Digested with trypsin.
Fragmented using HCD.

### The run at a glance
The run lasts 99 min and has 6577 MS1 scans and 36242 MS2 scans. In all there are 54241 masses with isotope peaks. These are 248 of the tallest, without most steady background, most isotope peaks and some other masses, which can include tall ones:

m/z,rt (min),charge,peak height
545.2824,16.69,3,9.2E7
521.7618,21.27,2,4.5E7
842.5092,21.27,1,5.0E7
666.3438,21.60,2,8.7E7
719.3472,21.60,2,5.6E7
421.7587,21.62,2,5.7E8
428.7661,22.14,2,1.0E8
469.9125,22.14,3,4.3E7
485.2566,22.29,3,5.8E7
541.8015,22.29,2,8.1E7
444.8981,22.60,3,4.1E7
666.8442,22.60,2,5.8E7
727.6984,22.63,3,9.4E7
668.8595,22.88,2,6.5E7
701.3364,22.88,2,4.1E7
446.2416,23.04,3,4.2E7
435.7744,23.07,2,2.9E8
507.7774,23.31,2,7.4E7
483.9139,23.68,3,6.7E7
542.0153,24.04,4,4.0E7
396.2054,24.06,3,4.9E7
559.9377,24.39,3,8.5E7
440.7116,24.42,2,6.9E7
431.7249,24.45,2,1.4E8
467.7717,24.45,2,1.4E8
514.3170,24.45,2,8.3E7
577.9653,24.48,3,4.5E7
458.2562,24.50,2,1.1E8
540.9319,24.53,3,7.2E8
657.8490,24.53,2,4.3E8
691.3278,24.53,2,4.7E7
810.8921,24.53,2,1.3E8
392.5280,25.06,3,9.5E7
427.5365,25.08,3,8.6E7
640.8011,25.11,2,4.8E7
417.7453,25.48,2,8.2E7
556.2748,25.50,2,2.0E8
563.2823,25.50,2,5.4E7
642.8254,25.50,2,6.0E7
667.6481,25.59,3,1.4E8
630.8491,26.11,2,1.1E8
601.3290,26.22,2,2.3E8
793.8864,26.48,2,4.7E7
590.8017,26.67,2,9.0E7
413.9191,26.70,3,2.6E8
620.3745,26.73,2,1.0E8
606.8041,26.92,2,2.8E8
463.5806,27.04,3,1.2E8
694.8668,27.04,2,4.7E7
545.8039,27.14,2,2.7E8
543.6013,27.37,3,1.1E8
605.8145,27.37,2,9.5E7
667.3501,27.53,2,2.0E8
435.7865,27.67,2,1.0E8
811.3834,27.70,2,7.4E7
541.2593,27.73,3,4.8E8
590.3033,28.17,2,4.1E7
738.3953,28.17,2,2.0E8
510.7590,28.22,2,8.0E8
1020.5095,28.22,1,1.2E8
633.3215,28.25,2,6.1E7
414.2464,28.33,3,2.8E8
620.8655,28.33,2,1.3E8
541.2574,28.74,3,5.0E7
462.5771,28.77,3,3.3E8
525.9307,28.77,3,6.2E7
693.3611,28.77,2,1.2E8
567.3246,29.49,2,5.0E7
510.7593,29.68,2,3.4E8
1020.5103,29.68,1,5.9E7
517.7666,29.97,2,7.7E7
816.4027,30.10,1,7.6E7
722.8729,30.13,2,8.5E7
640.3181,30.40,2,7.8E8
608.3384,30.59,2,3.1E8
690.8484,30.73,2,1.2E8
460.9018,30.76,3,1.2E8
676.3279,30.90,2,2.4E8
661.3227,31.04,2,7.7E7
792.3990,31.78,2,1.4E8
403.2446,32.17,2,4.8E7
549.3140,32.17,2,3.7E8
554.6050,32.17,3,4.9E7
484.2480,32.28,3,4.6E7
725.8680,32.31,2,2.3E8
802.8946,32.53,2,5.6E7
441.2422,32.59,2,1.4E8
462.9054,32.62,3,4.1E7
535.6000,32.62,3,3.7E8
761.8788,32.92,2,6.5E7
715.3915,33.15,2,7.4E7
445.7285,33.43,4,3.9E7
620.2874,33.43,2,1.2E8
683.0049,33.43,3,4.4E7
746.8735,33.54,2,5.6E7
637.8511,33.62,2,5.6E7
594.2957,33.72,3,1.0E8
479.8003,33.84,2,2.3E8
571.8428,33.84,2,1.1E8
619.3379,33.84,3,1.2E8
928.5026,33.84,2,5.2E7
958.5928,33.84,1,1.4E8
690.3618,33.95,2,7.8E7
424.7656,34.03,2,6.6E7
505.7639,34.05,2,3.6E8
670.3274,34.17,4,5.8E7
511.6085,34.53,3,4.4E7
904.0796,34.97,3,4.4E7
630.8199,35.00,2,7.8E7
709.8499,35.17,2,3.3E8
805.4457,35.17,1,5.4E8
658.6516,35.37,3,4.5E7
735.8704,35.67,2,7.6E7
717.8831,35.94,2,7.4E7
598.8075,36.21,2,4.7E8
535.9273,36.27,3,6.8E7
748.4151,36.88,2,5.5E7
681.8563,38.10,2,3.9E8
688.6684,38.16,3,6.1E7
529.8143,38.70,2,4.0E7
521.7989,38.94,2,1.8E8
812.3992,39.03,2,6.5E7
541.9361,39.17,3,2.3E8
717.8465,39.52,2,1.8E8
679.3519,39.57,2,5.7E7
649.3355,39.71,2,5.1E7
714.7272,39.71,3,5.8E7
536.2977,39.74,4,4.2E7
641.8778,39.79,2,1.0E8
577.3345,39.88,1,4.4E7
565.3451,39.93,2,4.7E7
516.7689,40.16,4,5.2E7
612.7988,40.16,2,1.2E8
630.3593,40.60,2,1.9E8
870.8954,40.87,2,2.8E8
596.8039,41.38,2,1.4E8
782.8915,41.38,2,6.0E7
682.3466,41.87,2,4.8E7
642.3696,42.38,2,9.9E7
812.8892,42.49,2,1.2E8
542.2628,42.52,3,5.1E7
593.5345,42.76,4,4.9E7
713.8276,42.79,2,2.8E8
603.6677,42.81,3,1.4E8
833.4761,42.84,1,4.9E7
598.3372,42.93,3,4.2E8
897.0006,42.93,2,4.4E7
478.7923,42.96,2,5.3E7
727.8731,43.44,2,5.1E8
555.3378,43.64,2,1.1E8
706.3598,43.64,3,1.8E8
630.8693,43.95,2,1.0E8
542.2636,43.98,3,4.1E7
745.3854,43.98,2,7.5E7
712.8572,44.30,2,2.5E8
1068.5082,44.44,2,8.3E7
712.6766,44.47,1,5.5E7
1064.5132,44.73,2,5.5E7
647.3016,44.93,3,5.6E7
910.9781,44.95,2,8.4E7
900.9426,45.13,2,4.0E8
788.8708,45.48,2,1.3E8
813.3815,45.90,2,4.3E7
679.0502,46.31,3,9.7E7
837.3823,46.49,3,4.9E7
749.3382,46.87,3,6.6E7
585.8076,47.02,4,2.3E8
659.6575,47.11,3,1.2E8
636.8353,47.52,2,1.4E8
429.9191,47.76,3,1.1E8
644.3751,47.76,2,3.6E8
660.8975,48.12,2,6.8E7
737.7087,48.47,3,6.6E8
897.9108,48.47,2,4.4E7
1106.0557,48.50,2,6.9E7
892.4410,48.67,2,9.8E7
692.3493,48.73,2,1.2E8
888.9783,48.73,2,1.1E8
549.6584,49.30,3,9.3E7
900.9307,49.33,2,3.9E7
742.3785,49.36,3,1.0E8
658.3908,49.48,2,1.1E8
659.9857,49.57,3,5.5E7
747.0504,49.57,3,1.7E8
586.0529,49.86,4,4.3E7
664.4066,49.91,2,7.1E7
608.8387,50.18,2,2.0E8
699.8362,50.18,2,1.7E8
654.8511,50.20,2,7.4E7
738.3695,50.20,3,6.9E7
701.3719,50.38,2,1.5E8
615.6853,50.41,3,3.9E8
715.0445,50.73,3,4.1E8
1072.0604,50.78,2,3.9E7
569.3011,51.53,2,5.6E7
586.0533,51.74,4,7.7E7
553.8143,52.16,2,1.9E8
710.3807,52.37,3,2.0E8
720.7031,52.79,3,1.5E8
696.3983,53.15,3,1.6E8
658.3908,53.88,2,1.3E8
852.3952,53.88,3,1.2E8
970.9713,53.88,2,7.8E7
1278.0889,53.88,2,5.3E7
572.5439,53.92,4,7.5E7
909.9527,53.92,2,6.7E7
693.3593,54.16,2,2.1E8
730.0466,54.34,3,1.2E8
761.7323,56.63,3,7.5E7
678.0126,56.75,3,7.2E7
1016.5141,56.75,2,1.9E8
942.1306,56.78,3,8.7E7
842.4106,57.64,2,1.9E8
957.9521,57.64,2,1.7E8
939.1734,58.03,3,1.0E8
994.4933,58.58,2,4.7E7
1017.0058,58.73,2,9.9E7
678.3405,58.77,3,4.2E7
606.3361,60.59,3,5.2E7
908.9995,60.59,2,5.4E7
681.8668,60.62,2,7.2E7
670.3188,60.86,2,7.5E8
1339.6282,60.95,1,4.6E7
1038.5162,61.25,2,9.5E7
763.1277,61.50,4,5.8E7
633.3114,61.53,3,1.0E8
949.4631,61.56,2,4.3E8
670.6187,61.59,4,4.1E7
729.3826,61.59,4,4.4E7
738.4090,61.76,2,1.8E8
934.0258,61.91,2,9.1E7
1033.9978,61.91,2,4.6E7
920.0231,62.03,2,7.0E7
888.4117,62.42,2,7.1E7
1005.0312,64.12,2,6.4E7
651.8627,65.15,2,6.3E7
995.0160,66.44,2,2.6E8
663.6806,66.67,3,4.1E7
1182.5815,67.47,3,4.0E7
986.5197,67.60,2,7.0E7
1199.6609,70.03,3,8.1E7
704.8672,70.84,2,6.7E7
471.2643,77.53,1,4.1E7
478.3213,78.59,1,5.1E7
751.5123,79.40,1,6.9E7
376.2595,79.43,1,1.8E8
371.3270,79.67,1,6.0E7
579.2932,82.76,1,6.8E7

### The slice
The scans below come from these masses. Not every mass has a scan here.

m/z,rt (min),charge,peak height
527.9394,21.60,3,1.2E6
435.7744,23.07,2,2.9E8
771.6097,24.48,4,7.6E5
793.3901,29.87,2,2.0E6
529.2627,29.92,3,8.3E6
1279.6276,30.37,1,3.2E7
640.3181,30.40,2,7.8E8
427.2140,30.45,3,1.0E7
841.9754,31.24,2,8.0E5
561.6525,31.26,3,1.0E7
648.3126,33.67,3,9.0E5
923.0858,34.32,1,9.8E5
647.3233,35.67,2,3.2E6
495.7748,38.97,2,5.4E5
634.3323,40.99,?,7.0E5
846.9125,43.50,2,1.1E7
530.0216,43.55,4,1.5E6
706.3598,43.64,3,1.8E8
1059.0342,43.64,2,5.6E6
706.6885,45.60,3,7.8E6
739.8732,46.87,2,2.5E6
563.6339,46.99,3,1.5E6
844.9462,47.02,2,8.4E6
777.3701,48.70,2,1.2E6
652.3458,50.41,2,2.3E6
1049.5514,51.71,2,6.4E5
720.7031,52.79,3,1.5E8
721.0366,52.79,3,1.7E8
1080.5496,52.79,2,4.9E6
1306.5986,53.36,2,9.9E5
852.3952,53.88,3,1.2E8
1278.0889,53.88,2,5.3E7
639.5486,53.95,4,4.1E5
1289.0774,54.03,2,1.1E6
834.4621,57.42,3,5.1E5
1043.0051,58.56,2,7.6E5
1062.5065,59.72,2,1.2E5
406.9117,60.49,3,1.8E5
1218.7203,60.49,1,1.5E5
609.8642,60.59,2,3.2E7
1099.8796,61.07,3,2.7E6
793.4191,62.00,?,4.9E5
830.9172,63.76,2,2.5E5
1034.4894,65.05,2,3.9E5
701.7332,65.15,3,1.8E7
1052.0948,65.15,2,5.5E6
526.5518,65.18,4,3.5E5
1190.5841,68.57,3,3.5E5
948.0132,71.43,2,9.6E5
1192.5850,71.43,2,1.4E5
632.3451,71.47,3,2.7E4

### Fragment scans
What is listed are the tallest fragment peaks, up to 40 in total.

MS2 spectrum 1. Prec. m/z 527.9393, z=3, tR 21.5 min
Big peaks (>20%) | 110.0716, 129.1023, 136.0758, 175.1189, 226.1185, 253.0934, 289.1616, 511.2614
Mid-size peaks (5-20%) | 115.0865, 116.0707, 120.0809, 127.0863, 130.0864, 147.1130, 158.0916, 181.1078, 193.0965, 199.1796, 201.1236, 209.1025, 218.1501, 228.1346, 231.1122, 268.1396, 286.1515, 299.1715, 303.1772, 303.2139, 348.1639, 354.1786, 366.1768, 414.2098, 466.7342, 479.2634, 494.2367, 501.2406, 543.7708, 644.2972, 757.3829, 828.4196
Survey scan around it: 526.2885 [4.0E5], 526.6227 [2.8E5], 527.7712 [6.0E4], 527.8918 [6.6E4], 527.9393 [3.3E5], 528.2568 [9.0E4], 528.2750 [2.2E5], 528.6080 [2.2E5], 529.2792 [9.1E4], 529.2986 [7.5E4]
Proposed peptide: HDILGSTAHATM(ox)LAK [fairly high]
Peak assignments: 147.1130 -> y1+, 218.1501 -> y2+, 253.0934 -> b2+, 366.1768 -> b3+, 479.2634 -> b4+, 466.7342 -> b9++, 129.1023 -> y1-H2O+, 130.0864 -> y1-NH3+, 201.1236 -> y2-NH3+, 348.1639 -> b3-H2O+, 543.7708 -> b11-H2O++, 110.0716 -> immonium H

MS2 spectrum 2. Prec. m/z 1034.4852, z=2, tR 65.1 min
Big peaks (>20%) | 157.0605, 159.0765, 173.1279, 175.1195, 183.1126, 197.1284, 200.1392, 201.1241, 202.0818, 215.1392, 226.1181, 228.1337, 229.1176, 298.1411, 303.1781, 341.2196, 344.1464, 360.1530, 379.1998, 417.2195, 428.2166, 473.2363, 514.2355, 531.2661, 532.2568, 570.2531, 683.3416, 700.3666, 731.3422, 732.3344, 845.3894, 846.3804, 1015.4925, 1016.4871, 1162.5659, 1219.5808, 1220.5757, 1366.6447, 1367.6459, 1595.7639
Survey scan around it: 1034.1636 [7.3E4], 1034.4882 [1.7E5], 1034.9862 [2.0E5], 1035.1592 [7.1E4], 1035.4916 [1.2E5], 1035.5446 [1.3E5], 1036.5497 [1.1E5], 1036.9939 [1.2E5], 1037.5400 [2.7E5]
Proposed peptide: ASSNLDLFGFGINAENN(deam)QR [very low] or ASSNLDLFGFGINAEN(deam)NQR [very low] or ASSNLDLFGFGIN(deam)AENNQR [very low]
Peak assignments under the best match: 175.1195 -> y1+, 303.1781 -> y2+, 532.2568 -> y4+, 732.3344 -> y6+, 846.3804 -> y7+, 1016.4871 -> y9+, 1220.5757 -> y11+, 1367.6459 -> y12+, 1595.7639 -> y14+, 159.0765 -> b2+, 360.1530 -> b4+, 473.2363 -> b5+, 570.2531 -> b6-H2O+, 683.3416 -> b7-H2O+, 428.2166 -> INAE internal

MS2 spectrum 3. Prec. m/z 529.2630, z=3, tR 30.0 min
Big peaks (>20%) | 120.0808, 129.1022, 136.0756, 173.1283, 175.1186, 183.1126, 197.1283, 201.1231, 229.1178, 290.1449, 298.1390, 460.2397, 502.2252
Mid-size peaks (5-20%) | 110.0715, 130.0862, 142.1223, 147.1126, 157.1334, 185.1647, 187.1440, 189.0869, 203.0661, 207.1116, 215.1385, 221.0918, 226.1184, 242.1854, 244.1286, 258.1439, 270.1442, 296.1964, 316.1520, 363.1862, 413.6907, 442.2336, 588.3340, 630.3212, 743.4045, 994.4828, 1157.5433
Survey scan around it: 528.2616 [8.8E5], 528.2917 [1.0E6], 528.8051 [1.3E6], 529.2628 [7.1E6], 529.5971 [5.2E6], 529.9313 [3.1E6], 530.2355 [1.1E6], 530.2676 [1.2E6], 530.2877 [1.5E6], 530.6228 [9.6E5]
Proposed peptide: LDSIYGSFDKPSEK [high]
Peak assignments: 147.1126 -> y1+, 363.1862 -> y3+, 460.2397 -> y4+, 588.3340 -> y5+, 994.4828 -> y9+, 1157.5433 -> y10+, 229.1178 -> b2+, 316.1520 -> b3+, 129.1022 -> y1-H2O+, 130.0862 -> y1-NH3+, 258.1439 -> y2-H2O+, 442.2336 -> y4-H2O+, 298.1390 -> b3-H2O+, 201.1231 -> a2+, 203.0661 -> DS internal, 221.0918 -> YG internal, 244.1286 -> DK internal, 120.0808 -> immonium F, 136.0756 -> immonium Y

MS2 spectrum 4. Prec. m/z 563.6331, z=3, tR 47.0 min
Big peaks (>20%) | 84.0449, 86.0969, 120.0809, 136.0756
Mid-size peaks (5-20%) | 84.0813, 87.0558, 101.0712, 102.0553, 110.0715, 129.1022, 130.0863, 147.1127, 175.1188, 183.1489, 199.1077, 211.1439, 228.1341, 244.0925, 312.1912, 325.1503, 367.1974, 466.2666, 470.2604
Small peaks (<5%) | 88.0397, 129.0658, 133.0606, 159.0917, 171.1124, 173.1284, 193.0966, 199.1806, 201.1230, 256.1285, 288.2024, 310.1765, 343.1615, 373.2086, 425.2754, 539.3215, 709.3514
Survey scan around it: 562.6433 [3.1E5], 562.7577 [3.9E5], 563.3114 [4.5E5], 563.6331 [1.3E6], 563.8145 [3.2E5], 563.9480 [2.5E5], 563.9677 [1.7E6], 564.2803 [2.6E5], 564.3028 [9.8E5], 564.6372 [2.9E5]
Proposed peptide: TPILNAQELDQVGYK [high]
Peak assignments: 147.1127 -> y1+, 310.1765 -> y2+, 367.1974 -> y3+, 466.2666 -> y4+, 709.3514 -> y6+, 199.1077 -> b2+, 312.1912 -> b3+, 425.2754 -> b4+, 539.3215 -> b5+, 129.1022 -> y1-H2O+, 130.0863 -> y1-NH3+, 171.1124 -> a2+, 183.1489 -> PI-CO internal, 211.1439 -> PI internal, 228.1341 -> LN internal, 244.0925 -> DQ internal, 343.1615 -> DQV internal, 84.0449 -> immonium E-H2O, 84.0813 -> immonium K-NH3, 86.0969 -> immonium L/I, 87.0558 -> immonium N, 88.0397 -> immonium D, 101.0712 -> immonium Q, 102.0553 -> immonium E, 136.0756 -> immonium Y

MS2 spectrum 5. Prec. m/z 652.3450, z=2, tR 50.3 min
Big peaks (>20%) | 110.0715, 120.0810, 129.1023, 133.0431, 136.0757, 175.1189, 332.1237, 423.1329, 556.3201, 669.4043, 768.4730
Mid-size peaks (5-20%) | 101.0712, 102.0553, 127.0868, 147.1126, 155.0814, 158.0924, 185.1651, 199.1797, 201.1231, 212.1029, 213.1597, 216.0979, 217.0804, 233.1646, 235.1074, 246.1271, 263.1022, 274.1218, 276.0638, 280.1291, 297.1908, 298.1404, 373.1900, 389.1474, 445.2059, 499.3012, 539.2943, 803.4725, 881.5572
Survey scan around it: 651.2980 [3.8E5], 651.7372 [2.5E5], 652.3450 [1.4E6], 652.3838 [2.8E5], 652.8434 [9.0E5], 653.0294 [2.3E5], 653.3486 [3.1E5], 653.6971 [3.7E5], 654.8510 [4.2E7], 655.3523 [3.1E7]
Proposed peptide: FDC(cam)LVIGPGLGR [high]
Peak assignments: 175.1189 -> y1+, 499.3012 -> y5+, 556.3201 -> y6+, 669.4043 -> y7+, 768.4730 -> y8+, 881.5572 -> y9+, 263.1022 -> b2+, 423.1329 -> b3+, 158.0924 -> y1-NH3+, 539.2943 -> y6-NH3+, 235.1074 -> a2+, 127.0868 -> GP-CO internal, 155.0814 -> GP internal, 185.1651 -> LV-CO internal, 212.1029 -> GPG internal, 213.1597 -> LV internal, 246.1271 -> C(cam)L-CO internal, 274.1218 -> C(cam)L internal, 276.0638 -> DC(cam) internal, 373.1900 -> C(cam)LV internal, 389.1474 -> DC(cam)L internal, 120.0810 -> immonium F, 133.0431 -> immonium C(cam)

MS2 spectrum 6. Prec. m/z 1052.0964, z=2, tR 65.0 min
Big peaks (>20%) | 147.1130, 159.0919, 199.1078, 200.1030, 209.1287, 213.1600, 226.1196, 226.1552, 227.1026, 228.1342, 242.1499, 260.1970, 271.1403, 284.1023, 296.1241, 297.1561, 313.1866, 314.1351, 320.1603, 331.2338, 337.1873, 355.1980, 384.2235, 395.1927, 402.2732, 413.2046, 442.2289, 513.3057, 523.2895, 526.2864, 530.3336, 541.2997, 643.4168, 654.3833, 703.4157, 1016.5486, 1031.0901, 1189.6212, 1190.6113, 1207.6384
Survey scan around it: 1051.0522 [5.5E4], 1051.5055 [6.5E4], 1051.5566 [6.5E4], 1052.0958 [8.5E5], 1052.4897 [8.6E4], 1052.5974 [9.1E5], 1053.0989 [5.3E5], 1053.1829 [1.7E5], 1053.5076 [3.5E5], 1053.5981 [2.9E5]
Proposed peptide: KPESVLNTFSSK(carb)VLQAALK [fairly high]
Peak assignments: 147.1130 -> y1+, 260.1970 -> y2+, 331.2338 -> y3+, 402.2732 -> y4+, 530.3336 -> y5+, 643.4168 -> y6+, 226.1552 -> b2+, 355.1980 -> b3+, 442.2289 -> b4+, 541.2997 -> b5+, 654.3833 -> b6+, 1016.5486 -> b9+, 1190.6113 -> b11+, 513.3057 -> y5-NH3+, 209.1287 -> b2-NH3+, 337.1873 -> b3-H2O+, 523.2895 -> b5-H2O+, 199.1078 -> PE-CO internal, 200.1030 -> QA internal, 213.1600 -> VL internal, 227.1026 -> PE internal, 228.1342 -> LN internal, 242.1499 -> LQ internal, 271.1403 -> QAA internal, 296.1241 -> PES-H2O internal, 313.1866 -> LQA internal, 314.1351 -> PES internal, 384.2235 -> LQAA internal, 413.2046 -> PESV internal, 526.2864 -> PESVL internal

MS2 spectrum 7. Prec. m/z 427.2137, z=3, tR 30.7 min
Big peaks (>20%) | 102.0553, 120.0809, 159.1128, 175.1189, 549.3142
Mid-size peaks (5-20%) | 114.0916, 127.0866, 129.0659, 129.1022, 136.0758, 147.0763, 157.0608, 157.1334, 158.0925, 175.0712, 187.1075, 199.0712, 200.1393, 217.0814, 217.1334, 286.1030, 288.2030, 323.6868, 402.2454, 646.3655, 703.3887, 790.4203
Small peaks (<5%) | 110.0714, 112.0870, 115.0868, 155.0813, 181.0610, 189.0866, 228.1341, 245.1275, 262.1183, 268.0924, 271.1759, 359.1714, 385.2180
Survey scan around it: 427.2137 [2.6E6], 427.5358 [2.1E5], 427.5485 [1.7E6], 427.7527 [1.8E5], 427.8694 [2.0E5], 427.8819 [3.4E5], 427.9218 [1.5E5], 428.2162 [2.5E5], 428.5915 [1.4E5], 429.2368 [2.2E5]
Proposed peptide: SVSSESGPFNLR [high]
Peak assignments: 175.1189 -> y1+, 288.2030 -> y2+, 402.2454 -> y3+, 549.3142 -> y4+, 646.3655 -> y5+, 323.6868 -> y5++, 703.3887 -> y6+, 790.4203 -> y7+, 187.1075 -> b2+, 158.0925 -> y1-NH3+, 271.1759 -> y2-NH3+, 385.2180 -> y3-NH3+, 159.1128 -> a2+, 127.0866 -> GP-CO internal, 147.0763 -> SS-CO internal, 155.0813 -> GP internal, 157.0608 -> SS-H2O internal, 175.0712 -> SS internal, 189.0866 -> SE-CO internal, 199.0712 -> SE-H2O internal, 200.1393 -> NL-CO internal, 217.0814 -> SE internal, 217.1334 -> PF-CO internal, 228.1341 -> NL internal, 245.1275 -> PF internal, 262.1183 -> FN internal, 359.1714 -> PFN internal, 102.0553 -> immonium E, 112.0870 -> immonium R-NH3, 120.0809 -> immonium F

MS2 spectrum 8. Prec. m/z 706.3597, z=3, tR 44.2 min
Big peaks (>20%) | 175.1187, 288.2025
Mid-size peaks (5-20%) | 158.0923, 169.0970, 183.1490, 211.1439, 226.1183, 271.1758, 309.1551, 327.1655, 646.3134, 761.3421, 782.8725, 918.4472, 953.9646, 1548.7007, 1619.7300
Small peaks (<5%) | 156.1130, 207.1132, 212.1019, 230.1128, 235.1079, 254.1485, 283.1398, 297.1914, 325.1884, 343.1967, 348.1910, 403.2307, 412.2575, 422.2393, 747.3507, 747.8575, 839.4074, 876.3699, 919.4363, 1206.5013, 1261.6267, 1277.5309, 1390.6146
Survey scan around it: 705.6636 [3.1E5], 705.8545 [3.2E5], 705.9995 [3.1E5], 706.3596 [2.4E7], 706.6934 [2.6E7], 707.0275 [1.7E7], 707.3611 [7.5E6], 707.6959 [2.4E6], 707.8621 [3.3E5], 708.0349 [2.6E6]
Proposed peptide: LPAGTIAYLANRDDNEDLR [high]
Peak assignments: 175.1187 -> y1+, 288.2025 -> y2+, 403.2307 -> y3+, 646.3134 -> y5+, 761.3421 -> y6+, 876.3699 -> y7+, 747.3507 -> y12++, 782.8725 -> y13++, 839.4074 -> y14++, 918.4472 -> y16++, 953.9646 -> y17++, 211.1439 -> b2+, 158.0923 -> y1-NH3+, 271.1758 -> y2-NH3+, 422.2393 -> b5-H2O+, 183.1490 -> a2+, 169.0970 -> PA internal, 207.1132 -> AY-CO internal, 212.1019 -> AGT-H2O internal, 226.1183 -> PAG internal, 230.1128 -> AGT internal, 235.1079 -> AY internal, 327.1655 -> PAGT internal, 343.1967 -> AGTI internal, 348.1910 -> IAY internal, 747.8575 -> y12++ isotope

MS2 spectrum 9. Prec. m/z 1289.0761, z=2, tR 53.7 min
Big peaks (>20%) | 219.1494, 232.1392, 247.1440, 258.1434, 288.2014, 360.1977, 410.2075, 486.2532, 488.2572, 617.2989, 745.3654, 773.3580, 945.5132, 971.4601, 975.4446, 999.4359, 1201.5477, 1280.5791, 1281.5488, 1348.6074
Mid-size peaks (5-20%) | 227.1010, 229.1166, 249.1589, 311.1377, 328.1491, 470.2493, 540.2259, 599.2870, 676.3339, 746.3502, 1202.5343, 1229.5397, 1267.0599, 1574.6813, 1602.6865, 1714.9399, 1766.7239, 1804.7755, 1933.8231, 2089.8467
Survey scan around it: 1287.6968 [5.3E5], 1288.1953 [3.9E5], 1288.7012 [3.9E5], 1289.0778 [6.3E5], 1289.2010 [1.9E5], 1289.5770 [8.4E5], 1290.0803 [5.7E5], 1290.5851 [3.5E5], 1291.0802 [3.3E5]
Proposed peptide: no peptide assigned

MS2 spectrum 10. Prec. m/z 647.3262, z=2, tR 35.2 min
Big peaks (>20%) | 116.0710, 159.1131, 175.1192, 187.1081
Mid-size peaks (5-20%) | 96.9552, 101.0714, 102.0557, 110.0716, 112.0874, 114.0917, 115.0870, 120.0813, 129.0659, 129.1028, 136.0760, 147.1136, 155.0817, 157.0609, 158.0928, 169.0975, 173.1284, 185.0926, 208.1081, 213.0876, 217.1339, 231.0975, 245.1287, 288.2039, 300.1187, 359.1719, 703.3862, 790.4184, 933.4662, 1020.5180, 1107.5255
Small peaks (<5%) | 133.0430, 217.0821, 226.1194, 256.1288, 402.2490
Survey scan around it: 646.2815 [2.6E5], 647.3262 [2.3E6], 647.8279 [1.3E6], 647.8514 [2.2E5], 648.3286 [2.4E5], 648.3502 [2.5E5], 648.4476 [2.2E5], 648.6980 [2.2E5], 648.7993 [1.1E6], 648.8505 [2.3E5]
Relative to scan 7, this peptide measures about 14.02 Da heavier. Shared peaks include scan 7's b2+, y1+, y2+, y3+, y6+ and y7+.
Proposed peptide: SVSSE(me)SGPFNLR [fairly high]
Peak assignments: 175.1192 -> y1+, 288.2039 -> y2+, 402.2490 -> y3+, 703.3862 -> y6+, 790.4184 -> y7+, 933.4662 -> y8+, 1020.5180 -> y9+, 1107.5255 -> y10+, 187.1081 -> b2+, 158.0928 -> y1-NH3+, 169.0975 -> b2-H2O+, 256.1288 -> b3-H2O+, 159.1131 -> a2+, 155.0817 -> GP internal, 213.0876 -> SE(me)-H2O internal, 217.1339 -> PF-CO internal, 231.0975 -> SE(me) internal, 245.1287 -> PF internal, 359.1719 -> PFN internal, 112.0874 -> immonium R-NH3, 120.0813 -> immonium F

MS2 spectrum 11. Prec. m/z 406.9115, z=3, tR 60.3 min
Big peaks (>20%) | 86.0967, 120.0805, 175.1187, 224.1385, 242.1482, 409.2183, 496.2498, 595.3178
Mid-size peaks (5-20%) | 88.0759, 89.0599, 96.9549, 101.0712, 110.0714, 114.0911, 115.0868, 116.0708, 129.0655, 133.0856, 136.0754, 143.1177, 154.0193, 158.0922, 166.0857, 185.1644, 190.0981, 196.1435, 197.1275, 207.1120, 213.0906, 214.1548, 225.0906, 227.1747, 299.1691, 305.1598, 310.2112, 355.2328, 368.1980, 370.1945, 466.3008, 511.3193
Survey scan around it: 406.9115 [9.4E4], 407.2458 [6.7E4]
Proposed peptide: QLLVGLVSSFR [high]
Peak assignments: 175.1187 -> y1+, 409.2183 -> y3+, 496.2498 -> y4+, 595.3178 -> y5+, 242.1482 -> b2+, 355.2328 -> b3+, 511.3193 -> b5+, 158.0922 -> y1-NH3+, 305.1598 -> y2-NH3+, 224.1385 -> b2-H2O+, 101.0712 -> a1+, 214.1548 -> a2+, 227.1747 -> LL internal, 86.0967 -> immonium L/I, 120.0805 -> immonium F

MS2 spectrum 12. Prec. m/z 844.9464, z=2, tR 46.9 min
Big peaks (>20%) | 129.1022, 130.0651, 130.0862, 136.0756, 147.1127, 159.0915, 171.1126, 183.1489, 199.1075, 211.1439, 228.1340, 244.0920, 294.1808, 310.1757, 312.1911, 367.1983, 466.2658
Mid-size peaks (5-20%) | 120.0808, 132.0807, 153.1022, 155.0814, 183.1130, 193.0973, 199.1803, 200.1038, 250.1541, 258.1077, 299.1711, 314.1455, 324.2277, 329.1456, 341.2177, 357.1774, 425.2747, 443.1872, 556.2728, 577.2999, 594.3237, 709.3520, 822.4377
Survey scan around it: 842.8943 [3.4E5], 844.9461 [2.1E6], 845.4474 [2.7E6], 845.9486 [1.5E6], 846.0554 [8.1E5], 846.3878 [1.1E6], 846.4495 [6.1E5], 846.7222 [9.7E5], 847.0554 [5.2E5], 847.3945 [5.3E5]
The same neutral mass as scan 4, at another charge and at about the same time. The peaks in common include scan 4's b2+, b3+, b4+, y1+, y2+, y3+, y4+ and y6+.
Proposed peptide: TPILNAQELDQVGYK [high]
Peak assignments: 147.1127 -> y1+, 310.1757 -> y2+, 367.1983 -> y3+, 466.2658 -> y4+, 594.3237 -> y5+, 709.3520 -> y6+, 822.4377 -> y7+, 199.1075 -> b2+, 312.1911 -> b3+, 425.2747 -> b4+, 129.1022 -> y1-H2O+, 130.0862 -> y1-NH3+, 577.2999 -> y5-NH3+, 294.1808 -> b3-H2O+, 171.1126 -> a2+, 183.1489 -> PI-CO internal, 200.1038 -> AQ internal, 211.1439 -> PI internal, 228.1340 -> LN internal, 244.0920 -> DQ internal, 258.1077 -> QE internal, 299.1711 -> LNA internal, 314.1455 -> NAQ internal, 324.2277 -> PIL internal, 329.1456 -> AQE internal, 341.2177 -> ILN internal, 357.1774 -> LDQ internal, 443.1872 -> NAQE internal, 136.0756 -> immonium Y

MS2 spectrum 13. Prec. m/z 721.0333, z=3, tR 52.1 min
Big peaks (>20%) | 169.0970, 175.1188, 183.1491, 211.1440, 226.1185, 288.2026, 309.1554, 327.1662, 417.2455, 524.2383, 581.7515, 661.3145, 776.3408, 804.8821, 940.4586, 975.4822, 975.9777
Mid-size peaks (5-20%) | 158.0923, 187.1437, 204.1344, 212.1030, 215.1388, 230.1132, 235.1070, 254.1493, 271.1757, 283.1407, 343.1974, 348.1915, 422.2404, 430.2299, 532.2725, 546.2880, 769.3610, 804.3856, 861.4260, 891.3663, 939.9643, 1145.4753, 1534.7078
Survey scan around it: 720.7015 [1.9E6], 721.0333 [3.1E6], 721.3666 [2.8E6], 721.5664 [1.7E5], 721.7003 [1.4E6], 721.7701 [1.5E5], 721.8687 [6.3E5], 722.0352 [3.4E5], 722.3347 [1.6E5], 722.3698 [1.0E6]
Proposed peptide: LPAGTIAYLVN(deam)RDDEDELR [high]
Peak assignments: 175.1188 -> y1+, 288.2026 -> y2+, 417.2455 -> y3+, 532.2725 -> y4+, 661.3145 -> y5+, 776.3408 -> y6+, 891.3663 -> y7+, 524.2383 -> y8++, 581.7515 -> y9++, 769.3610 -> y12++, 804.8821 -> y13++, 861.4260 -> y14++, 940.4586 -> y16++, 975.9777 -> y17++, 211.1440 -> b2+, 158.0923 -> y1-NH3+, 271.1757 -> y2-NH3+, 1145.4753 -> y9-NH3+, 422.2404 -> b5-H2O+, 183.1491 -> a2+, 169.0970 -> PA internal, 187.1437 -> TI-CO internal, 212.1030 -> AGT-H2O internal, 215.1388 -> TI internal, 226.1185 -> PAG internal, 230.1132 -> AGT internal, 235.1070 -> AY internal, 327.1662 -> PAGT internal, 343.1974 -> AGTI internal, 348.1915 -> IAY internal

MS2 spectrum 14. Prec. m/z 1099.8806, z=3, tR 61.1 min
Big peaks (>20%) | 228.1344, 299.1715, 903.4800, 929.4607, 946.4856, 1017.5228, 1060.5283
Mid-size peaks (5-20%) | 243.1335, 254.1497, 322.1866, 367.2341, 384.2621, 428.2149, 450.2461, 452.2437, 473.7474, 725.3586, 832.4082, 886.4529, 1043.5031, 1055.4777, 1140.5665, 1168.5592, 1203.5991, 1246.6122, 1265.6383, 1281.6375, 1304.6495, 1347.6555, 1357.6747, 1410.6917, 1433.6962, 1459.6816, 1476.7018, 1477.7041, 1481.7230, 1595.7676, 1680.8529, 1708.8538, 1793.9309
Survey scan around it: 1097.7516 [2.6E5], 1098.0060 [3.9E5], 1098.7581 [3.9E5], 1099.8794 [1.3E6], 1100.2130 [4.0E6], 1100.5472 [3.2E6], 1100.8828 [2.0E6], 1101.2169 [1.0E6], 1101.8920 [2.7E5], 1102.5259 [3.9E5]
Proposed peptide: LNALEPDNRIESEGGLIETWNPNNK(carb)QFR [low]
Peak assignments: 322.1866 -> y2+, 450.2461 -> y3+, 946.4856 -> y7+, 473.7474 -> y7++, 1060.5283 -> y8+, 1246.6122 -> y9+, 1347.6555 -> y10+, 1476.7018 -> y11+, 228.1344 -> b2+, 299.1715 -> b3+, 1265.6383 -> b11+, 1481.7230 -> b13+, 1595.7676 -> b15+, 1708.8538 -> b16+, 832.4082 -> y6-NH3+, 929.4607 -> y7-NH3+, 1043.5031 -> y8-NH3+, 1459.6816 -> y11-NH3+, 1680.8529 -> a16+, 243.1335 -> LE internal, 428.2149 -> NALE internal, 725.3586 -> PDNRIE internal, 1477.7041 -> y11+ isotope

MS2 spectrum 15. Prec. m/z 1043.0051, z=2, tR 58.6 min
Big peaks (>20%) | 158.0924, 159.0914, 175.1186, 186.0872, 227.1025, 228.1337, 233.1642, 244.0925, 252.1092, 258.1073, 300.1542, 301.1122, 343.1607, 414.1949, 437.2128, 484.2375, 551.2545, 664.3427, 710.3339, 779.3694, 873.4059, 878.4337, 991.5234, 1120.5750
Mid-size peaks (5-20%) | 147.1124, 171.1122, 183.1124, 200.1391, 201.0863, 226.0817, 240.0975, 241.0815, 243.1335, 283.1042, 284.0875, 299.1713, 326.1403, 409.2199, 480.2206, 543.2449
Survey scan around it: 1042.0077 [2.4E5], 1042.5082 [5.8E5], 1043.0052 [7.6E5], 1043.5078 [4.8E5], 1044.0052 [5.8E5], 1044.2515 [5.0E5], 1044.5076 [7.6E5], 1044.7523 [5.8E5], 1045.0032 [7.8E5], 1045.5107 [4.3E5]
Proposed peptide: DQVAEVAVESLAYPESSYK [fairly high]
Peak assignments: 147.1124 -> y1+, 484.2375 -> y4+, 710.3339 -> y6+, 873.4059 -> y7+, 244.0925 -> b2+, 343.1607 -> b3+, 414.1949 -> b4+, 543.2449 -> b5+, 226.0817 -> b2-H2O+, 326.1403 -> b3-NH3+, 299.1713 -> QVA internal, 300.1542 -> VAE internal

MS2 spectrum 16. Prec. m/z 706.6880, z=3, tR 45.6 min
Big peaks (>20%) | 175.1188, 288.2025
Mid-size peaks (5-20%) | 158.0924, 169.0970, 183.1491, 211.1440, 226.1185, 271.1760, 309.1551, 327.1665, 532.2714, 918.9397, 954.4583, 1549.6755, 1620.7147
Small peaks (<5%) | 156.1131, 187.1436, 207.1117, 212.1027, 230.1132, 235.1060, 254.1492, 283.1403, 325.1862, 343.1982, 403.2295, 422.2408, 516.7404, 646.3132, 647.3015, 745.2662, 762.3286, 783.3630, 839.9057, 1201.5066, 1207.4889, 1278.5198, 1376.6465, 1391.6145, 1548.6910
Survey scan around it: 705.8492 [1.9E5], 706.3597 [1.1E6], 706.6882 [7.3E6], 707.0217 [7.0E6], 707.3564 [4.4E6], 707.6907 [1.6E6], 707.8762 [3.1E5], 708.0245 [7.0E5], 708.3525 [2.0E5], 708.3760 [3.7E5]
Against scan 8, this peptide measures about 0.98 Da heavier. The peaks in common include that scan's b2+, y1+, y2+ and y3+. Moved by the same mass, divided by the ion's charge: that scan's y5+ to 647.3015, y6+ to 762.3286, y13++ to 783.3630, y14++ to 839.9057, y16++ to 918.9397.
Proposed peptide: LPAGTIAYLANRDDN(deam)EDLR [medium] or LPAGTIAYLAN(deam)RDDNEDLR [very low]
Peak assignments under the best match: 175.1188 -> y1+, 288.2025 -> y2+, 403.2295 -> y3+, 532.2714 -> y4+, 647.3015 -> y5+, 762.3286 -> y6+, 783.3630 -> y13++, 839.9057 -> y14++, 918.9397 -> y16++, 954.4583 -> y17++, 211.1440 -> b2+, 158.0924 -> y1-NH3+, 271.1760 -> y2-NH3+, 1201.5066 -> y10-NH3+, 1548.6910 -> y13-NH3+, 422.2408 -> b5-H2O+, 183.1491 -> a2+, 169.0970 -> PA internal, 207.1117 -> AY-CO internal, 212.1027 -> AGT-H2O internal, 226.1185 -> PAG internal, 230.1132 -> AGT internal, 235.1060 -> AY internal, 327.1665 -> PAGT internal, 343.1982 -> AGTI internal

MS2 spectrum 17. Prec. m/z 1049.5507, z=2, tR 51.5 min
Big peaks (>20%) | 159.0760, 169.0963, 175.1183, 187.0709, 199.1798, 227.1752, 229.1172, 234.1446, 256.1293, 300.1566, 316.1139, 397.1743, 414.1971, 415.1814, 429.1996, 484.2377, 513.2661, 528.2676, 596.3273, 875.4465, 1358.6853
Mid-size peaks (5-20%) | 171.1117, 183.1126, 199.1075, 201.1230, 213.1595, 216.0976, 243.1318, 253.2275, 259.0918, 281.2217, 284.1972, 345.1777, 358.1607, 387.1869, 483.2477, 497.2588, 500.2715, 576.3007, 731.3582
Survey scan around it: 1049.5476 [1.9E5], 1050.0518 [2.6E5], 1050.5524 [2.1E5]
Proposed peptide: LIGEEVVPASLDPTTNVESK [fairly high]
Peak assignments: 234.1446 -> y2+, 576.3007 -> y5+, 875.4465 -> y8+, 1358.6853 -> y13+, 227.1752 -> b2+, 284.1972 -> b3+, 345.1777 -> y3-H2O+, 199.1798 -> a2+, 256.1293 -> PAS internal, 300.1566 -> IGE internal, 316.1139 -> GEE internal, 358.1607 -> EEV internal, 387.1869 -> ASLD internal, 414.1971 -> PTTN internal, 415.1814 -> GEEV internal, 429.1996 -> IGEE internal, 484.2377 -> PASLD internal, 513.2661 -> PTTNV internal

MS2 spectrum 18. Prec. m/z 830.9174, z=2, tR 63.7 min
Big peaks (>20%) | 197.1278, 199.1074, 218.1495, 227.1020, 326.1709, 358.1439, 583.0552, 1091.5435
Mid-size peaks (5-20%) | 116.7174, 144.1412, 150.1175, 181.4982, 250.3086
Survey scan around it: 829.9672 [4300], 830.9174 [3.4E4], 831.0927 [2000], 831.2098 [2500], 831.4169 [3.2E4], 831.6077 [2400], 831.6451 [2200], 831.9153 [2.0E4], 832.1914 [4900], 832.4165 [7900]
Proposed peptide: VPEMIGMSELENLAK [fairly high]
Peak assignments: 218.1495 -> y2+, 1091.5435 -> y10+, 197.1278 -> b2+, 326.1709 -> b3+, 358.1439 -> PEM internal

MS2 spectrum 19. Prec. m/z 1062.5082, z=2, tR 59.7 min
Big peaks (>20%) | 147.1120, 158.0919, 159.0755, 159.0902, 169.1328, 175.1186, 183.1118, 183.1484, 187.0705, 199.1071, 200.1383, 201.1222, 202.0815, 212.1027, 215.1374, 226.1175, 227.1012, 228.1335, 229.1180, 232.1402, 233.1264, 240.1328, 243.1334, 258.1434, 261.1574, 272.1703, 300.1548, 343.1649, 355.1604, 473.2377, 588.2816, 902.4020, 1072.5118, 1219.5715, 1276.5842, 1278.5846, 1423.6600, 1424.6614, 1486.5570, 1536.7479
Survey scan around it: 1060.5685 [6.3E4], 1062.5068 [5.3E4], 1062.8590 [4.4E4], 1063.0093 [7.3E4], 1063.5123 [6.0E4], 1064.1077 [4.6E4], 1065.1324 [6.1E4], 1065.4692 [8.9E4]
Proposed peptide: none found

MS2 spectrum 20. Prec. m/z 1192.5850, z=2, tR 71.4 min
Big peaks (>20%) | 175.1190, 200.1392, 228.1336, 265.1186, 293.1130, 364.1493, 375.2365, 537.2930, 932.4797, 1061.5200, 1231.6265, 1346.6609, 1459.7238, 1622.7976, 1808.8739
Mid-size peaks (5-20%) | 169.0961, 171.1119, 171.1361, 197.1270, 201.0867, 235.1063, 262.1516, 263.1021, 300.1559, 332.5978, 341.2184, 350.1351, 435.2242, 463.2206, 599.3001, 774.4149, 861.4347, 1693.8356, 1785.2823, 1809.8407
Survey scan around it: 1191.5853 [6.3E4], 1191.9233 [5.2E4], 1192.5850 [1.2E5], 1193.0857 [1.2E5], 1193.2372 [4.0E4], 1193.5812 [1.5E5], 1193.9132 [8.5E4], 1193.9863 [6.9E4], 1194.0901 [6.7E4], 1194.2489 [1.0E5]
Proposed peptide: YEAVIDAYLDGLEASGLNDLSR [high]
Peak assignments: 175.1190 -> y1+, 262.1516 -> y2+, 375.2365 -> y3+, 774.4149 -> y7+, 861.4347 -> y8+, 932.4797 -> y9+, 1061.5200 -> y10+, 1231.6265 -> y12+, 1346.6609 -> y13+, 1459.7238 -> y14+, 1622.7976 -> y15+, 1693.8356 -> y16+, 1808.8739 -> y17+, 293.1130 -> b2+, 364.1493 -> b3+, 463.2206 -> b4+, 265.1186 -> a2+, 435.2242 -> a4+, 171.1119 -> AV internal, 200.1392 -> LN-CO internal, 201.0867 -> EA internal, 228.1336 -> LN internal, 235.1063 -> AY internal, 300.1559 -> EAV internal, 350.1351 -> DAY internal

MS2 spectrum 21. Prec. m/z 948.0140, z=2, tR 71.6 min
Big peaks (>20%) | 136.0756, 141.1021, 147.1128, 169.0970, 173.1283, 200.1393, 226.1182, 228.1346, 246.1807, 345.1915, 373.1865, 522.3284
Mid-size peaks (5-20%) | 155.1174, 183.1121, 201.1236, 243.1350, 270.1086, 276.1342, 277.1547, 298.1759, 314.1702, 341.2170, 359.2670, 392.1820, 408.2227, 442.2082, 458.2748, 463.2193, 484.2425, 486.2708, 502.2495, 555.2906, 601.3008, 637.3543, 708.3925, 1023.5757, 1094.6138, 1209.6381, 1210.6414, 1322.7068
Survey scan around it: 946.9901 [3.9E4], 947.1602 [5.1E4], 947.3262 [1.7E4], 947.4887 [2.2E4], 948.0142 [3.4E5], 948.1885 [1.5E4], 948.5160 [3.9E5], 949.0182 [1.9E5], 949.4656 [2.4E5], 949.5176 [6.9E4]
Proposed peptide: SLPAGFLDATTLADYLVK [high]
Peak assignments: 147.1128 -> y1+, 246.1807 -> y2+, 359.2670 -> y3+, 522.3284 -> y4+, 637.3543 -> y5+, 708.3925 -> y6+, 1023.5757 -> y9+, 1094.6138 -> y10+, 1209.6381 -> y11+, 1322.7068 -> y12+, 201.1236 -> b2+, 298.1759 -> b3+, 183.1121 -> b2-H2O+, 408.2227 -> b5-H2O+, 555.2906 -> b6-H2O+, 173.1283 -> a2+, 226.1182 -> PAG internal, 276.1342 -> AGF internal, 373.1865 -> PAGF internal, 392.1820 -> DYL internal, 463.2193 -> LADY internal, 486.2708 -> PAGFL internal, 601.3008 -> PAGFLD internal, 136.0756 -> immonium Y, 1210.6414 -> y11+ isotope

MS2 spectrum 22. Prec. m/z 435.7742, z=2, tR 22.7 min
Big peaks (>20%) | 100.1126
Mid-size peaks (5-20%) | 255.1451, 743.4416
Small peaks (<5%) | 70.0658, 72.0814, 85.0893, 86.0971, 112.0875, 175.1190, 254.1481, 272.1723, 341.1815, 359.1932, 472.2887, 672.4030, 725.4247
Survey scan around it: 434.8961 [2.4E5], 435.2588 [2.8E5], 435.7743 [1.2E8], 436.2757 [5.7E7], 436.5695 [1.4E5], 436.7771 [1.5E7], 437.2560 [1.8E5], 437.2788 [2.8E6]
Proposed peptide: TVVVSPIR [low] or VVSLSIPR [very low] or VVLSVTPR [very low] or TVVVSIPR [very low]
Peak assignments under the best match: 175.1190 -> y1+, 472.2887 -> y4+, 70.0658 -> immonium P, 72.0814 -> immonium V, 86.0971 -> immonium L/I, 112.0875 -> immonium R-NH3

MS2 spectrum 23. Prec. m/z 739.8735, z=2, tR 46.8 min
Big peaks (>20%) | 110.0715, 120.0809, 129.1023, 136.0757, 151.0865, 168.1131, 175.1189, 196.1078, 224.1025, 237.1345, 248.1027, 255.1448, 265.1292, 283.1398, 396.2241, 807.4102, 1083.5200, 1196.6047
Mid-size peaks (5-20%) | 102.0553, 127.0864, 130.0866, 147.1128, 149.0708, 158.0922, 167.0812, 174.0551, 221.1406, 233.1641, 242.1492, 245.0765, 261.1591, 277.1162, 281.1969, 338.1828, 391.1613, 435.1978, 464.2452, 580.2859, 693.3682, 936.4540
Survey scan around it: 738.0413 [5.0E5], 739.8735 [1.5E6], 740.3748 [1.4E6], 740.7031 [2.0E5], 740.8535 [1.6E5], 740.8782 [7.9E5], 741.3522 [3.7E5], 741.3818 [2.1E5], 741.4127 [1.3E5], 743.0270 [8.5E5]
Proposed peptide: not identified

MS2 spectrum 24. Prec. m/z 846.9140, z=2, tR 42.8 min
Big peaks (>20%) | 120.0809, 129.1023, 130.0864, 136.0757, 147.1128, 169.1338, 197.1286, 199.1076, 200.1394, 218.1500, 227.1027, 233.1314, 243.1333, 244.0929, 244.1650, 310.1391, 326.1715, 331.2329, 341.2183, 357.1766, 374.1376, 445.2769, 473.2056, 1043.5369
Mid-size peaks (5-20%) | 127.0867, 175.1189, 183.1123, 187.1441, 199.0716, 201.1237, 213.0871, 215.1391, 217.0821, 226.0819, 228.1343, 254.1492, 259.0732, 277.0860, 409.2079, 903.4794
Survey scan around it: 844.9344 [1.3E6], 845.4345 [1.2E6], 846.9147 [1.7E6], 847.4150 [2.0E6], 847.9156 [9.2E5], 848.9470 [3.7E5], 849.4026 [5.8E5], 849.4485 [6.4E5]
Relative to scan 18, the neutral mass is about 31.99 Da heavier. The peaks in common include that scan's b2+, b3+ and y2+.
Proposed peptide: VPEM(ox)IGM(ox)SELENLAK [high]
Peak assignments: 147.1128 -> y1+, 218.1500 -> y2+, 331.2329 -> y3+, 445.2769 -> y4+, 903.4794 -> y8+, 197.1286 -> b2+, 326.1715 -> b3+, 473.2056 -> b4+, 129.1023 -> y1-H2O+, 130.0864 -> y1-NH3+, 200.1394 -> y2-H2O+, 201.1237 -> y2-NH3+, 1043.5369 -> y10-CH4SO+, 409.2079 -> b4-CH4SO+, 169.1338 -> a2+, 357.1766 -> LEN internal, 374.1376 -> PEM(ox) internal

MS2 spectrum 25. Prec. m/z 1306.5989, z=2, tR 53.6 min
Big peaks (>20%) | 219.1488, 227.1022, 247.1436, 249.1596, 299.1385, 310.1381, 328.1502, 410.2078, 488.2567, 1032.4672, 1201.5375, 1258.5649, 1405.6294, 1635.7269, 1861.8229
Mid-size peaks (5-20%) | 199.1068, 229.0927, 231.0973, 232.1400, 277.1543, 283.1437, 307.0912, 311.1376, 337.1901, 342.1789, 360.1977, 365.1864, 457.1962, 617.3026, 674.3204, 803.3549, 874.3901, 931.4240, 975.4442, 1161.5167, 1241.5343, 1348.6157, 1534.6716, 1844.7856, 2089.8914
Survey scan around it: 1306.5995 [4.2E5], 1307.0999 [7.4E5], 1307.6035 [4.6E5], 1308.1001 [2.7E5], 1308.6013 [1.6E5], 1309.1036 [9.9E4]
Proposed peptide: VFYLGGNPETEFPETQEE(cam)QQGR [low] or VFYLGGNPETEFPETQE(cam)EQQGR [very low]
Peak assignments under the best match: 232.1400 -> y2+, 360.1977 -> y3+, 488.2567 -> y4+, 674.3204 -> y5+, 803.3549 -> y6+, 931.4240 -> y7+, 1032.4672 -> y8+, 1161.5167 -> y9+, 1258.5649 -> y10+, 1405.6294 -> y11+, 1534.6716 -> y12+, 1635.7269 -> y13+, 1861.8229 -> y15+, 2089.8914 -> y18+, 247.1436 -> b2+, 410.2078 -> b3+, 1241.5343 -> y10-NH3+, 1844.7856 -> y15-NH3+, 219.1488 -> a2+, 199.1068 -> PE-CO internal, 227.1022 -> PE internal, 229.0927 -> GGN internal, 231.0973 -> ET internal, 249.1596 -> YL-CO internal, 277.1543 -> YL internal, 283.1437 -> FY-CO internal, 310.1381 -> PET-H2O internal, 311.1376 -> FY internal, 328.1502 -> PET internal, 342.1789 -> LGGN internal

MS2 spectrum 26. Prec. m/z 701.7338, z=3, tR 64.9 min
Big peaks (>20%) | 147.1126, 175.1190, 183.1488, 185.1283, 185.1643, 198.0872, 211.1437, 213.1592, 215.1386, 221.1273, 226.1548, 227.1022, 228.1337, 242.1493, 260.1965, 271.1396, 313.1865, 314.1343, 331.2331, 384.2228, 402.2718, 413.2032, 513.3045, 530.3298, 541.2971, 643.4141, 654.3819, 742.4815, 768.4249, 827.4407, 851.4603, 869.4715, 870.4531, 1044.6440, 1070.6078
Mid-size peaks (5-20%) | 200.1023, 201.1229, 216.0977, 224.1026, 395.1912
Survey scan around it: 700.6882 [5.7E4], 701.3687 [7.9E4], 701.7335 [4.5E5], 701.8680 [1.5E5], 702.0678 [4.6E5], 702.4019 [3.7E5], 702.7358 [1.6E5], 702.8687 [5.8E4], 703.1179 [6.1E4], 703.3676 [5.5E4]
Proposed peptide: no peptide assigned

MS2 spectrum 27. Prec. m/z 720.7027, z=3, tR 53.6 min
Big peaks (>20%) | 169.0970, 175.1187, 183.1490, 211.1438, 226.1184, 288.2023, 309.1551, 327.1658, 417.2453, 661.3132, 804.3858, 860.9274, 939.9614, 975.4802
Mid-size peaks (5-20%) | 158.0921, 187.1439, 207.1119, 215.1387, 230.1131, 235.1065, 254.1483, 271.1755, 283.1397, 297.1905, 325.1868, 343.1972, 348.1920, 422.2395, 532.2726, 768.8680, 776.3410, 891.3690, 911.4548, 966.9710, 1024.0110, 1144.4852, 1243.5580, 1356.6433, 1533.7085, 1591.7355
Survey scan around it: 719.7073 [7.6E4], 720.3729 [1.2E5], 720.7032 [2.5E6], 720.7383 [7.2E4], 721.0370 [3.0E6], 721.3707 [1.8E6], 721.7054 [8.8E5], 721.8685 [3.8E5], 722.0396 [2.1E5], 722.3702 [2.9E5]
Relative to scan 13, this peptide measures about 0.99 Da lighter. Shared peaks include that scan's b2+, y1+, y2+, y3+, y4+, y5+, y6+ and y7+. Moved by the same mass, divided by the ion's charge: that scan's y12++ to 768.8680, y13++ to 804.3858, y14++ to 860.9274, y16++ to 939.9614, y17++ to 975.4802.
Proposed peptide: LPAGTIAYLVNRDDEDELR [high]
Peak assignments: 175.1187 -> y1+, 288.2023 -> y2+, 417.2453 -> y3+, 532.2726 -> y4+, 661.3132 -> y5+, 776.3410 -> y6+, 891.3690 -> y7+, 768.8680 -> y12++, 804.3858 -> y13++, 860.9274 -> y14++, 911.4548 -> y15++, 939.9614 -> y16++, 975.4802 -> y17++, 1024.0110 -> y18++, 211.1438 -> b2+, 158.0921 -> y1-NH3+, 271.1755 -> y2-NH3+, 1144.4852 -> y9-NH3+, 1243.5580 -> y10-NH3+, 1356.6433 -> y11-NH3+, 966.9710 -> y17-NH3++, 422.2395 -> b5-H2O+, 183.1490 -> a2+, 169.0970 -> PA internal, 187.1439 -> TI-CO internal, 207.1119 -> AY-CO internal, 215.1387 -> TI internal, 226.1184 -> PAG internal, 230.1131 -> AGT internal, 235.1065 -> AY internal, 327.1658 -> PAGT internal, 343.1972 -> AGTI internal, 348.1920 -> IAY internal

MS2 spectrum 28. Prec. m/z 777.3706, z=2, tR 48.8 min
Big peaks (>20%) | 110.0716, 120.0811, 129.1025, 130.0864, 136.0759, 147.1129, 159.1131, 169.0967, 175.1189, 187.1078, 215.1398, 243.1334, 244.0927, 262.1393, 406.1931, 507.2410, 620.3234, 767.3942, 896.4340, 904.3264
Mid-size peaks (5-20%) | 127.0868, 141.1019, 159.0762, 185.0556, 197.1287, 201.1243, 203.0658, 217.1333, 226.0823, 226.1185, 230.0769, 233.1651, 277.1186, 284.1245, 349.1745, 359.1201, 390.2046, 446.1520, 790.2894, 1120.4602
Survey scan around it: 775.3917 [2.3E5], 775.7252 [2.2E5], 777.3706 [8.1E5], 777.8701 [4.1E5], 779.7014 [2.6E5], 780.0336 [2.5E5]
Proposed peptide: VSDNELEFLTGSDK [high]
Peak assignments: 147.1129 -> y1+, 262.1393 -> y2+, 349.1745 -> y3+, 406.1931 -> y4+, 507.2410 -> y5+, 620.3234 -> y6+, 767.3942 -> y7+, 896.4340 -> y8+, 187.1078 -> b2+, 129.1025 -> y1-H2O+, 130.0864 -> y1-NH3+, 169.0967 -> b2-H2O+, 284.1245 -> b3-H2O+, 159.1131 -> a2+, 159.0762 -> TG internal, 185.0556 -> SD-H2O internal, 197.1287 -> LT-H2O internal, 203.0658 -> SD internal, 215.1398 -> LT internal, 226.0823 -> NE-H2O internal, 230.0769 -> DN internal, 243.1334 -> EL internal, 244.0927 -> NE internal, 277.1186 -> EF internal, 359.1201 -> DNE internal, 390.2046 -> LEF internal, 446.1520 -> SDNE internal, 120.0811 -> immonium F

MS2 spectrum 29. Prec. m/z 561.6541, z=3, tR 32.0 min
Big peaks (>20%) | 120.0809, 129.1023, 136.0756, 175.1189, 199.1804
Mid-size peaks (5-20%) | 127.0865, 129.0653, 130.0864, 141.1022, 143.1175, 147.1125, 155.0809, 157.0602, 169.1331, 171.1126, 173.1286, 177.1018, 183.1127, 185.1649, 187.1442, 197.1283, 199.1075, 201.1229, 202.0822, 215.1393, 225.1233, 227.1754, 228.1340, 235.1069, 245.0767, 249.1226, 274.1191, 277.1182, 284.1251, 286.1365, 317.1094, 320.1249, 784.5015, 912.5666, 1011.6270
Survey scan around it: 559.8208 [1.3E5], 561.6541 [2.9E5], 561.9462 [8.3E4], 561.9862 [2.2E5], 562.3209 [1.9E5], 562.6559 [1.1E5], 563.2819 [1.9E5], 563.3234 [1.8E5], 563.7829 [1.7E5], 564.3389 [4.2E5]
Proposed peptide: IINSDEVQSVVRPVK [fairly high]
Peak assignments: 147.1125 -> y1+, 784.5015 -> y7+, 912.5666 -> y8+, 1011.6270 -> y9+, 227.1754 -> b2+, 129.1023 -> y1-H2O+, 130.0864 -> y1-NH3+, 199.1804 -> a2+

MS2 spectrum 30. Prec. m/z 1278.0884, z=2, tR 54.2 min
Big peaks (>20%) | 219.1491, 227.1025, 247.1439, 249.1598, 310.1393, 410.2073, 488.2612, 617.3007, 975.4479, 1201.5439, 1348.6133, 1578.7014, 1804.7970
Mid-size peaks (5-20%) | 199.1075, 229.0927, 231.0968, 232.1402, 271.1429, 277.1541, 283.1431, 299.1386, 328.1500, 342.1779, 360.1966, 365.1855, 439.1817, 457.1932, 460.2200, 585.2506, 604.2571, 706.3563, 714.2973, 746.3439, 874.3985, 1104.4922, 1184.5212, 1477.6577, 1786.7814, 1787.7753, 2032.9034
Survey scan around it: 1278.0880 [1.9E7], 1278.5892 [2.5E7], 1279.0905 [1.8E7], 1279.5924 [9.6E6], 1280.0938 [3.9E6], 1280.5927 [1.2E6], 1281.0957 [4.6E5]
Proposed peptide: VFYLGGNPETEFPETQEEQQGR [high]
Peak assignments: 232.1402 -> y2+, 360.1966 -> y3+, 488.2612 -> y4+, 617.3007 -> y5+, 746.3439 -> y6+, 874.3985 -> y7+, 975.4479 -> y8+, 1104.4922 -> y9+, 1201.5439 -> y10+, 1348.6133 -> y11+, 1477.6577 -> y12+, 1578.7014 -> y13+, 1804.7970 -> y15+, 247.1439 -> b2+, 410.2073 -> b3+, 1184.5212 -> y10-NH3+, 1786.7814 -> y15-H2O+, 1787.7753 -> y15-NH3+, 219.1491 -> a2+, 199.1075 -> PE-CO internal, 227.1025 -> PE internal, 229.0927 -> GGN internal, 231.0968 -> ET internal, 249.1598 -> YL-CO internal, 277.1541 -> YL internal, 310.1393 -> PET-H2O internal, 328.1500 -> PET internal, 342.1779 -> LGGN internal, 457.1932 -> PETE internal, 585.2506 -> PETQE internal, 604.2571 -> PETEF internal, 714.2973 -> PETQEE internal

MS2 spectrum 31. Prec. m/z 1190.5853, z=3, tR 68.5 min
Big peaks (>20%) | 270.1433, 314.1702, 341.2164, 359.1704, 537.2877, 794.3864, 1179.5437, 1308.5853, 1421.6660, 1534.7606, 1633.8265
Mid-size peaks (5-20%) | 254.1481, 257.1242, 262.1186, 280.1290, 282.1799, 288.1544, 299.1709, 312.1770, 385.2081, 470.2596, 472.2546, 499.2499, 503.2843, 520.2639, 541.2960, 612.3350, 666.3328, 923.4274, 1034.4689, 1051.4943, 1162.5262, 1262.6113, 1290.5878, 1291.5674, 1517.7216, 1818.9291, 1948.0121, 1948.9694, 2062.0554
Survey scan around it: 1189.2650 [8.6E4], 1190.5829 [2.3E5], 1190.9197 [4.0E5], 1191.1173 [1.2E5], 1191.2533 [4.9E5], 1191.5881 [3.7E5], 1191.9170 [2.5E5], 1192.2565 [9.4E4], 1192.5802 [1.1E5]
Proposed peptide: NILEAAFNTNYEEIEK(cam)VLLEQQEQEPQHR [medium]
Peak assignments: 312.1770 -> y2+, 537.2877 -> y4+, 666.3328 -> y5+, 794.3864 -> y6+, 923.4274 -> y7+, 1051.4943 -> y8+, 1179.5437 -> y9+, 1308.5853 -> y10+, 1421.6660 -> y11+, 1534.7606 -> y12+, 1633.8265 -> y13+, 1818.9291 -> y14+, 1948.0121 -> y15+, 341.2164 -> b3+, 470.2596 -> b4+, 541.2960 -> b5+, 612.3350 -> b6+, 520.2639 -> y4-NH3+, 1034.4689 -> y8-NH3+, 1162.5262 -> y9-NH3+, 1290.5878 -> y10-H2O+, 1291.5674 -> y10-NH3+, 1517.7216 -> y12-NH3+, 257.1242 -> QQ internal, 262.1186 -> FN internal, 314.1702 -> LEA internal, 385.2081 -> LEAA internal, 499.2499 -> LEQQ internal

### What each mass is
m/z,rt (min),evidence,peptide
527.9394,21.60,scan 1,HDILGSTAHATM(ox)LAK
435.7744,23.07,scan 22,TVVVSPIR (only a guess)
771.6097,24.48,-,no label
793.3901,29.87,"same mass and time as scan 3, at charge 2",LDSIYGSFDKPSEK
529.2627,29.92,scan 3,LDSIYGSFDKPSEK
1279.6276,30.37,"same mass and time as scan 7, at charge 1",SVSSESGPFNLR
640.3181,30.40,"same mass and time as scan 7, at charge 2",SVSSESGPFNLR
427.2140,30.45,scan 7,SVSSESGPFNLR
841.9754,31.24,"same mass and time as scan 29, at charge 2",IINSDEVQSVVRPVK
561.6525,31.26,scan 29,IINSDEVQSVVRPVK
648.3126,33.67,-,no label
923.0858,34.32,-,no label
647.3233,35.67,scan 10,SVSSE(me)SGPFNLR
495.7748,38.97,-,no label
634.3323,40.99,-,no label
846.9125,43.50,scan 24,VPEM(ox)IGM(ox)SELENLAK
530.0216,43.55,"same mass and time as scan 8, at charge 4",LPAGTIAYLANRDDNEDLR
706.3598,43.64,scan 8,LPAGTIAYLANRDDNEDLR
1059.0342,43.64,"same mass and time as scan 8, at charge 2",LPAGTIAYLANRDDNEDLR
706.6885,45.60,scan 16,LPAGTIAYLANRDDN(deam)EDLR (site uncertain)
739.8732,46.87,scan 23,no label
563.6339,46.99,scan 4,TPILNAQELDQVGYK
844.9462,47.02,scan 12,TPILNAQELDQVGYK
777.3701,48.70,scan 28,VSDNELEFLTGSDK
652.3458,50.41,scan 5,FDC(cam)LVIGPGLGR
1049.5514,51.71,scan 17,LIGEEVVPASLDPTTNVESK
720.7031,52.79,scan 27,LPAGTIAYLVNRDDEDELR
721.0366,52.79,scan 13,LPAGTIAYLVN(deam)RDDEDELR
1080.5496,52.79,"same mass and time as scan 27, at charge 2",LPAGTIAYLVNRDDEDELR
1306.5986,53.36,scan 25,VFYLGGNPETEFPETQEE(cam)QQGR (only a guess)
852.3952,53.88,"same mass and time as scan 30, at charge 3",VFYLGGNPETEFPETQEEQQGR
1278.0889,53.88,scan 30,VFYLGGNPETEFPETQEEQQGR
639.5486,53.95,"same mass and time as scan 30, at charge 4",VFYLGGNPETEFPETQEEQQGR
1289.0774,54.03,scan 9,no label
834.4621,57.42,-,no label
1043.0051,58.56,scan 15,DQVAEVAVESLAYPESSYK
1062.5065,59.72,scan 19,no label
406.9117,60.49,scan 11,QLLVGLVSSFR
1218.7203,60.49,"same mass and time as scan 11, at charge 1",QLLVGLVSSFR
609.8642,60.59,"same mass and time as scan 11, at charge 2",QLLVGLVSSFR
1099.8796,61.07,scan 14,LNALEPDNRIESEGGLIETWNPNNK(carb)QFR (only a guess)
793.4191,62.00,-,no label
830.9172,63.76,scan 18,VPEMIGMSELENLAK
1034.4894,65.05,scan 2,ASSNLDLFGFGINAENN(deam)QR (site uncertain)
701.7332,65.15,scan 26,no label
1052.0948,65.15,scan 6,KPESVLNTFSSK(carb)VLQAALK
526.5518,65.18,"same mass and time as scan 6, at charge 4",KPESVLNTFSSK(carb)VLQAALK
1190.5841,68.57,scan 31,NILEAAFNTNYEEIEK(cam)VLLEQQEQEPQHR (uncertain)
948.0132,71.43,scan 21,SLPAGFLDATTLADYLVK
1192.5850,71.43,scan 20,YEAVIDAYLDGLEASGLNDLSR
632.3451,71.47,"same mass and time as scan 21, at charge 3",SLPAGFLDATTLADYLVK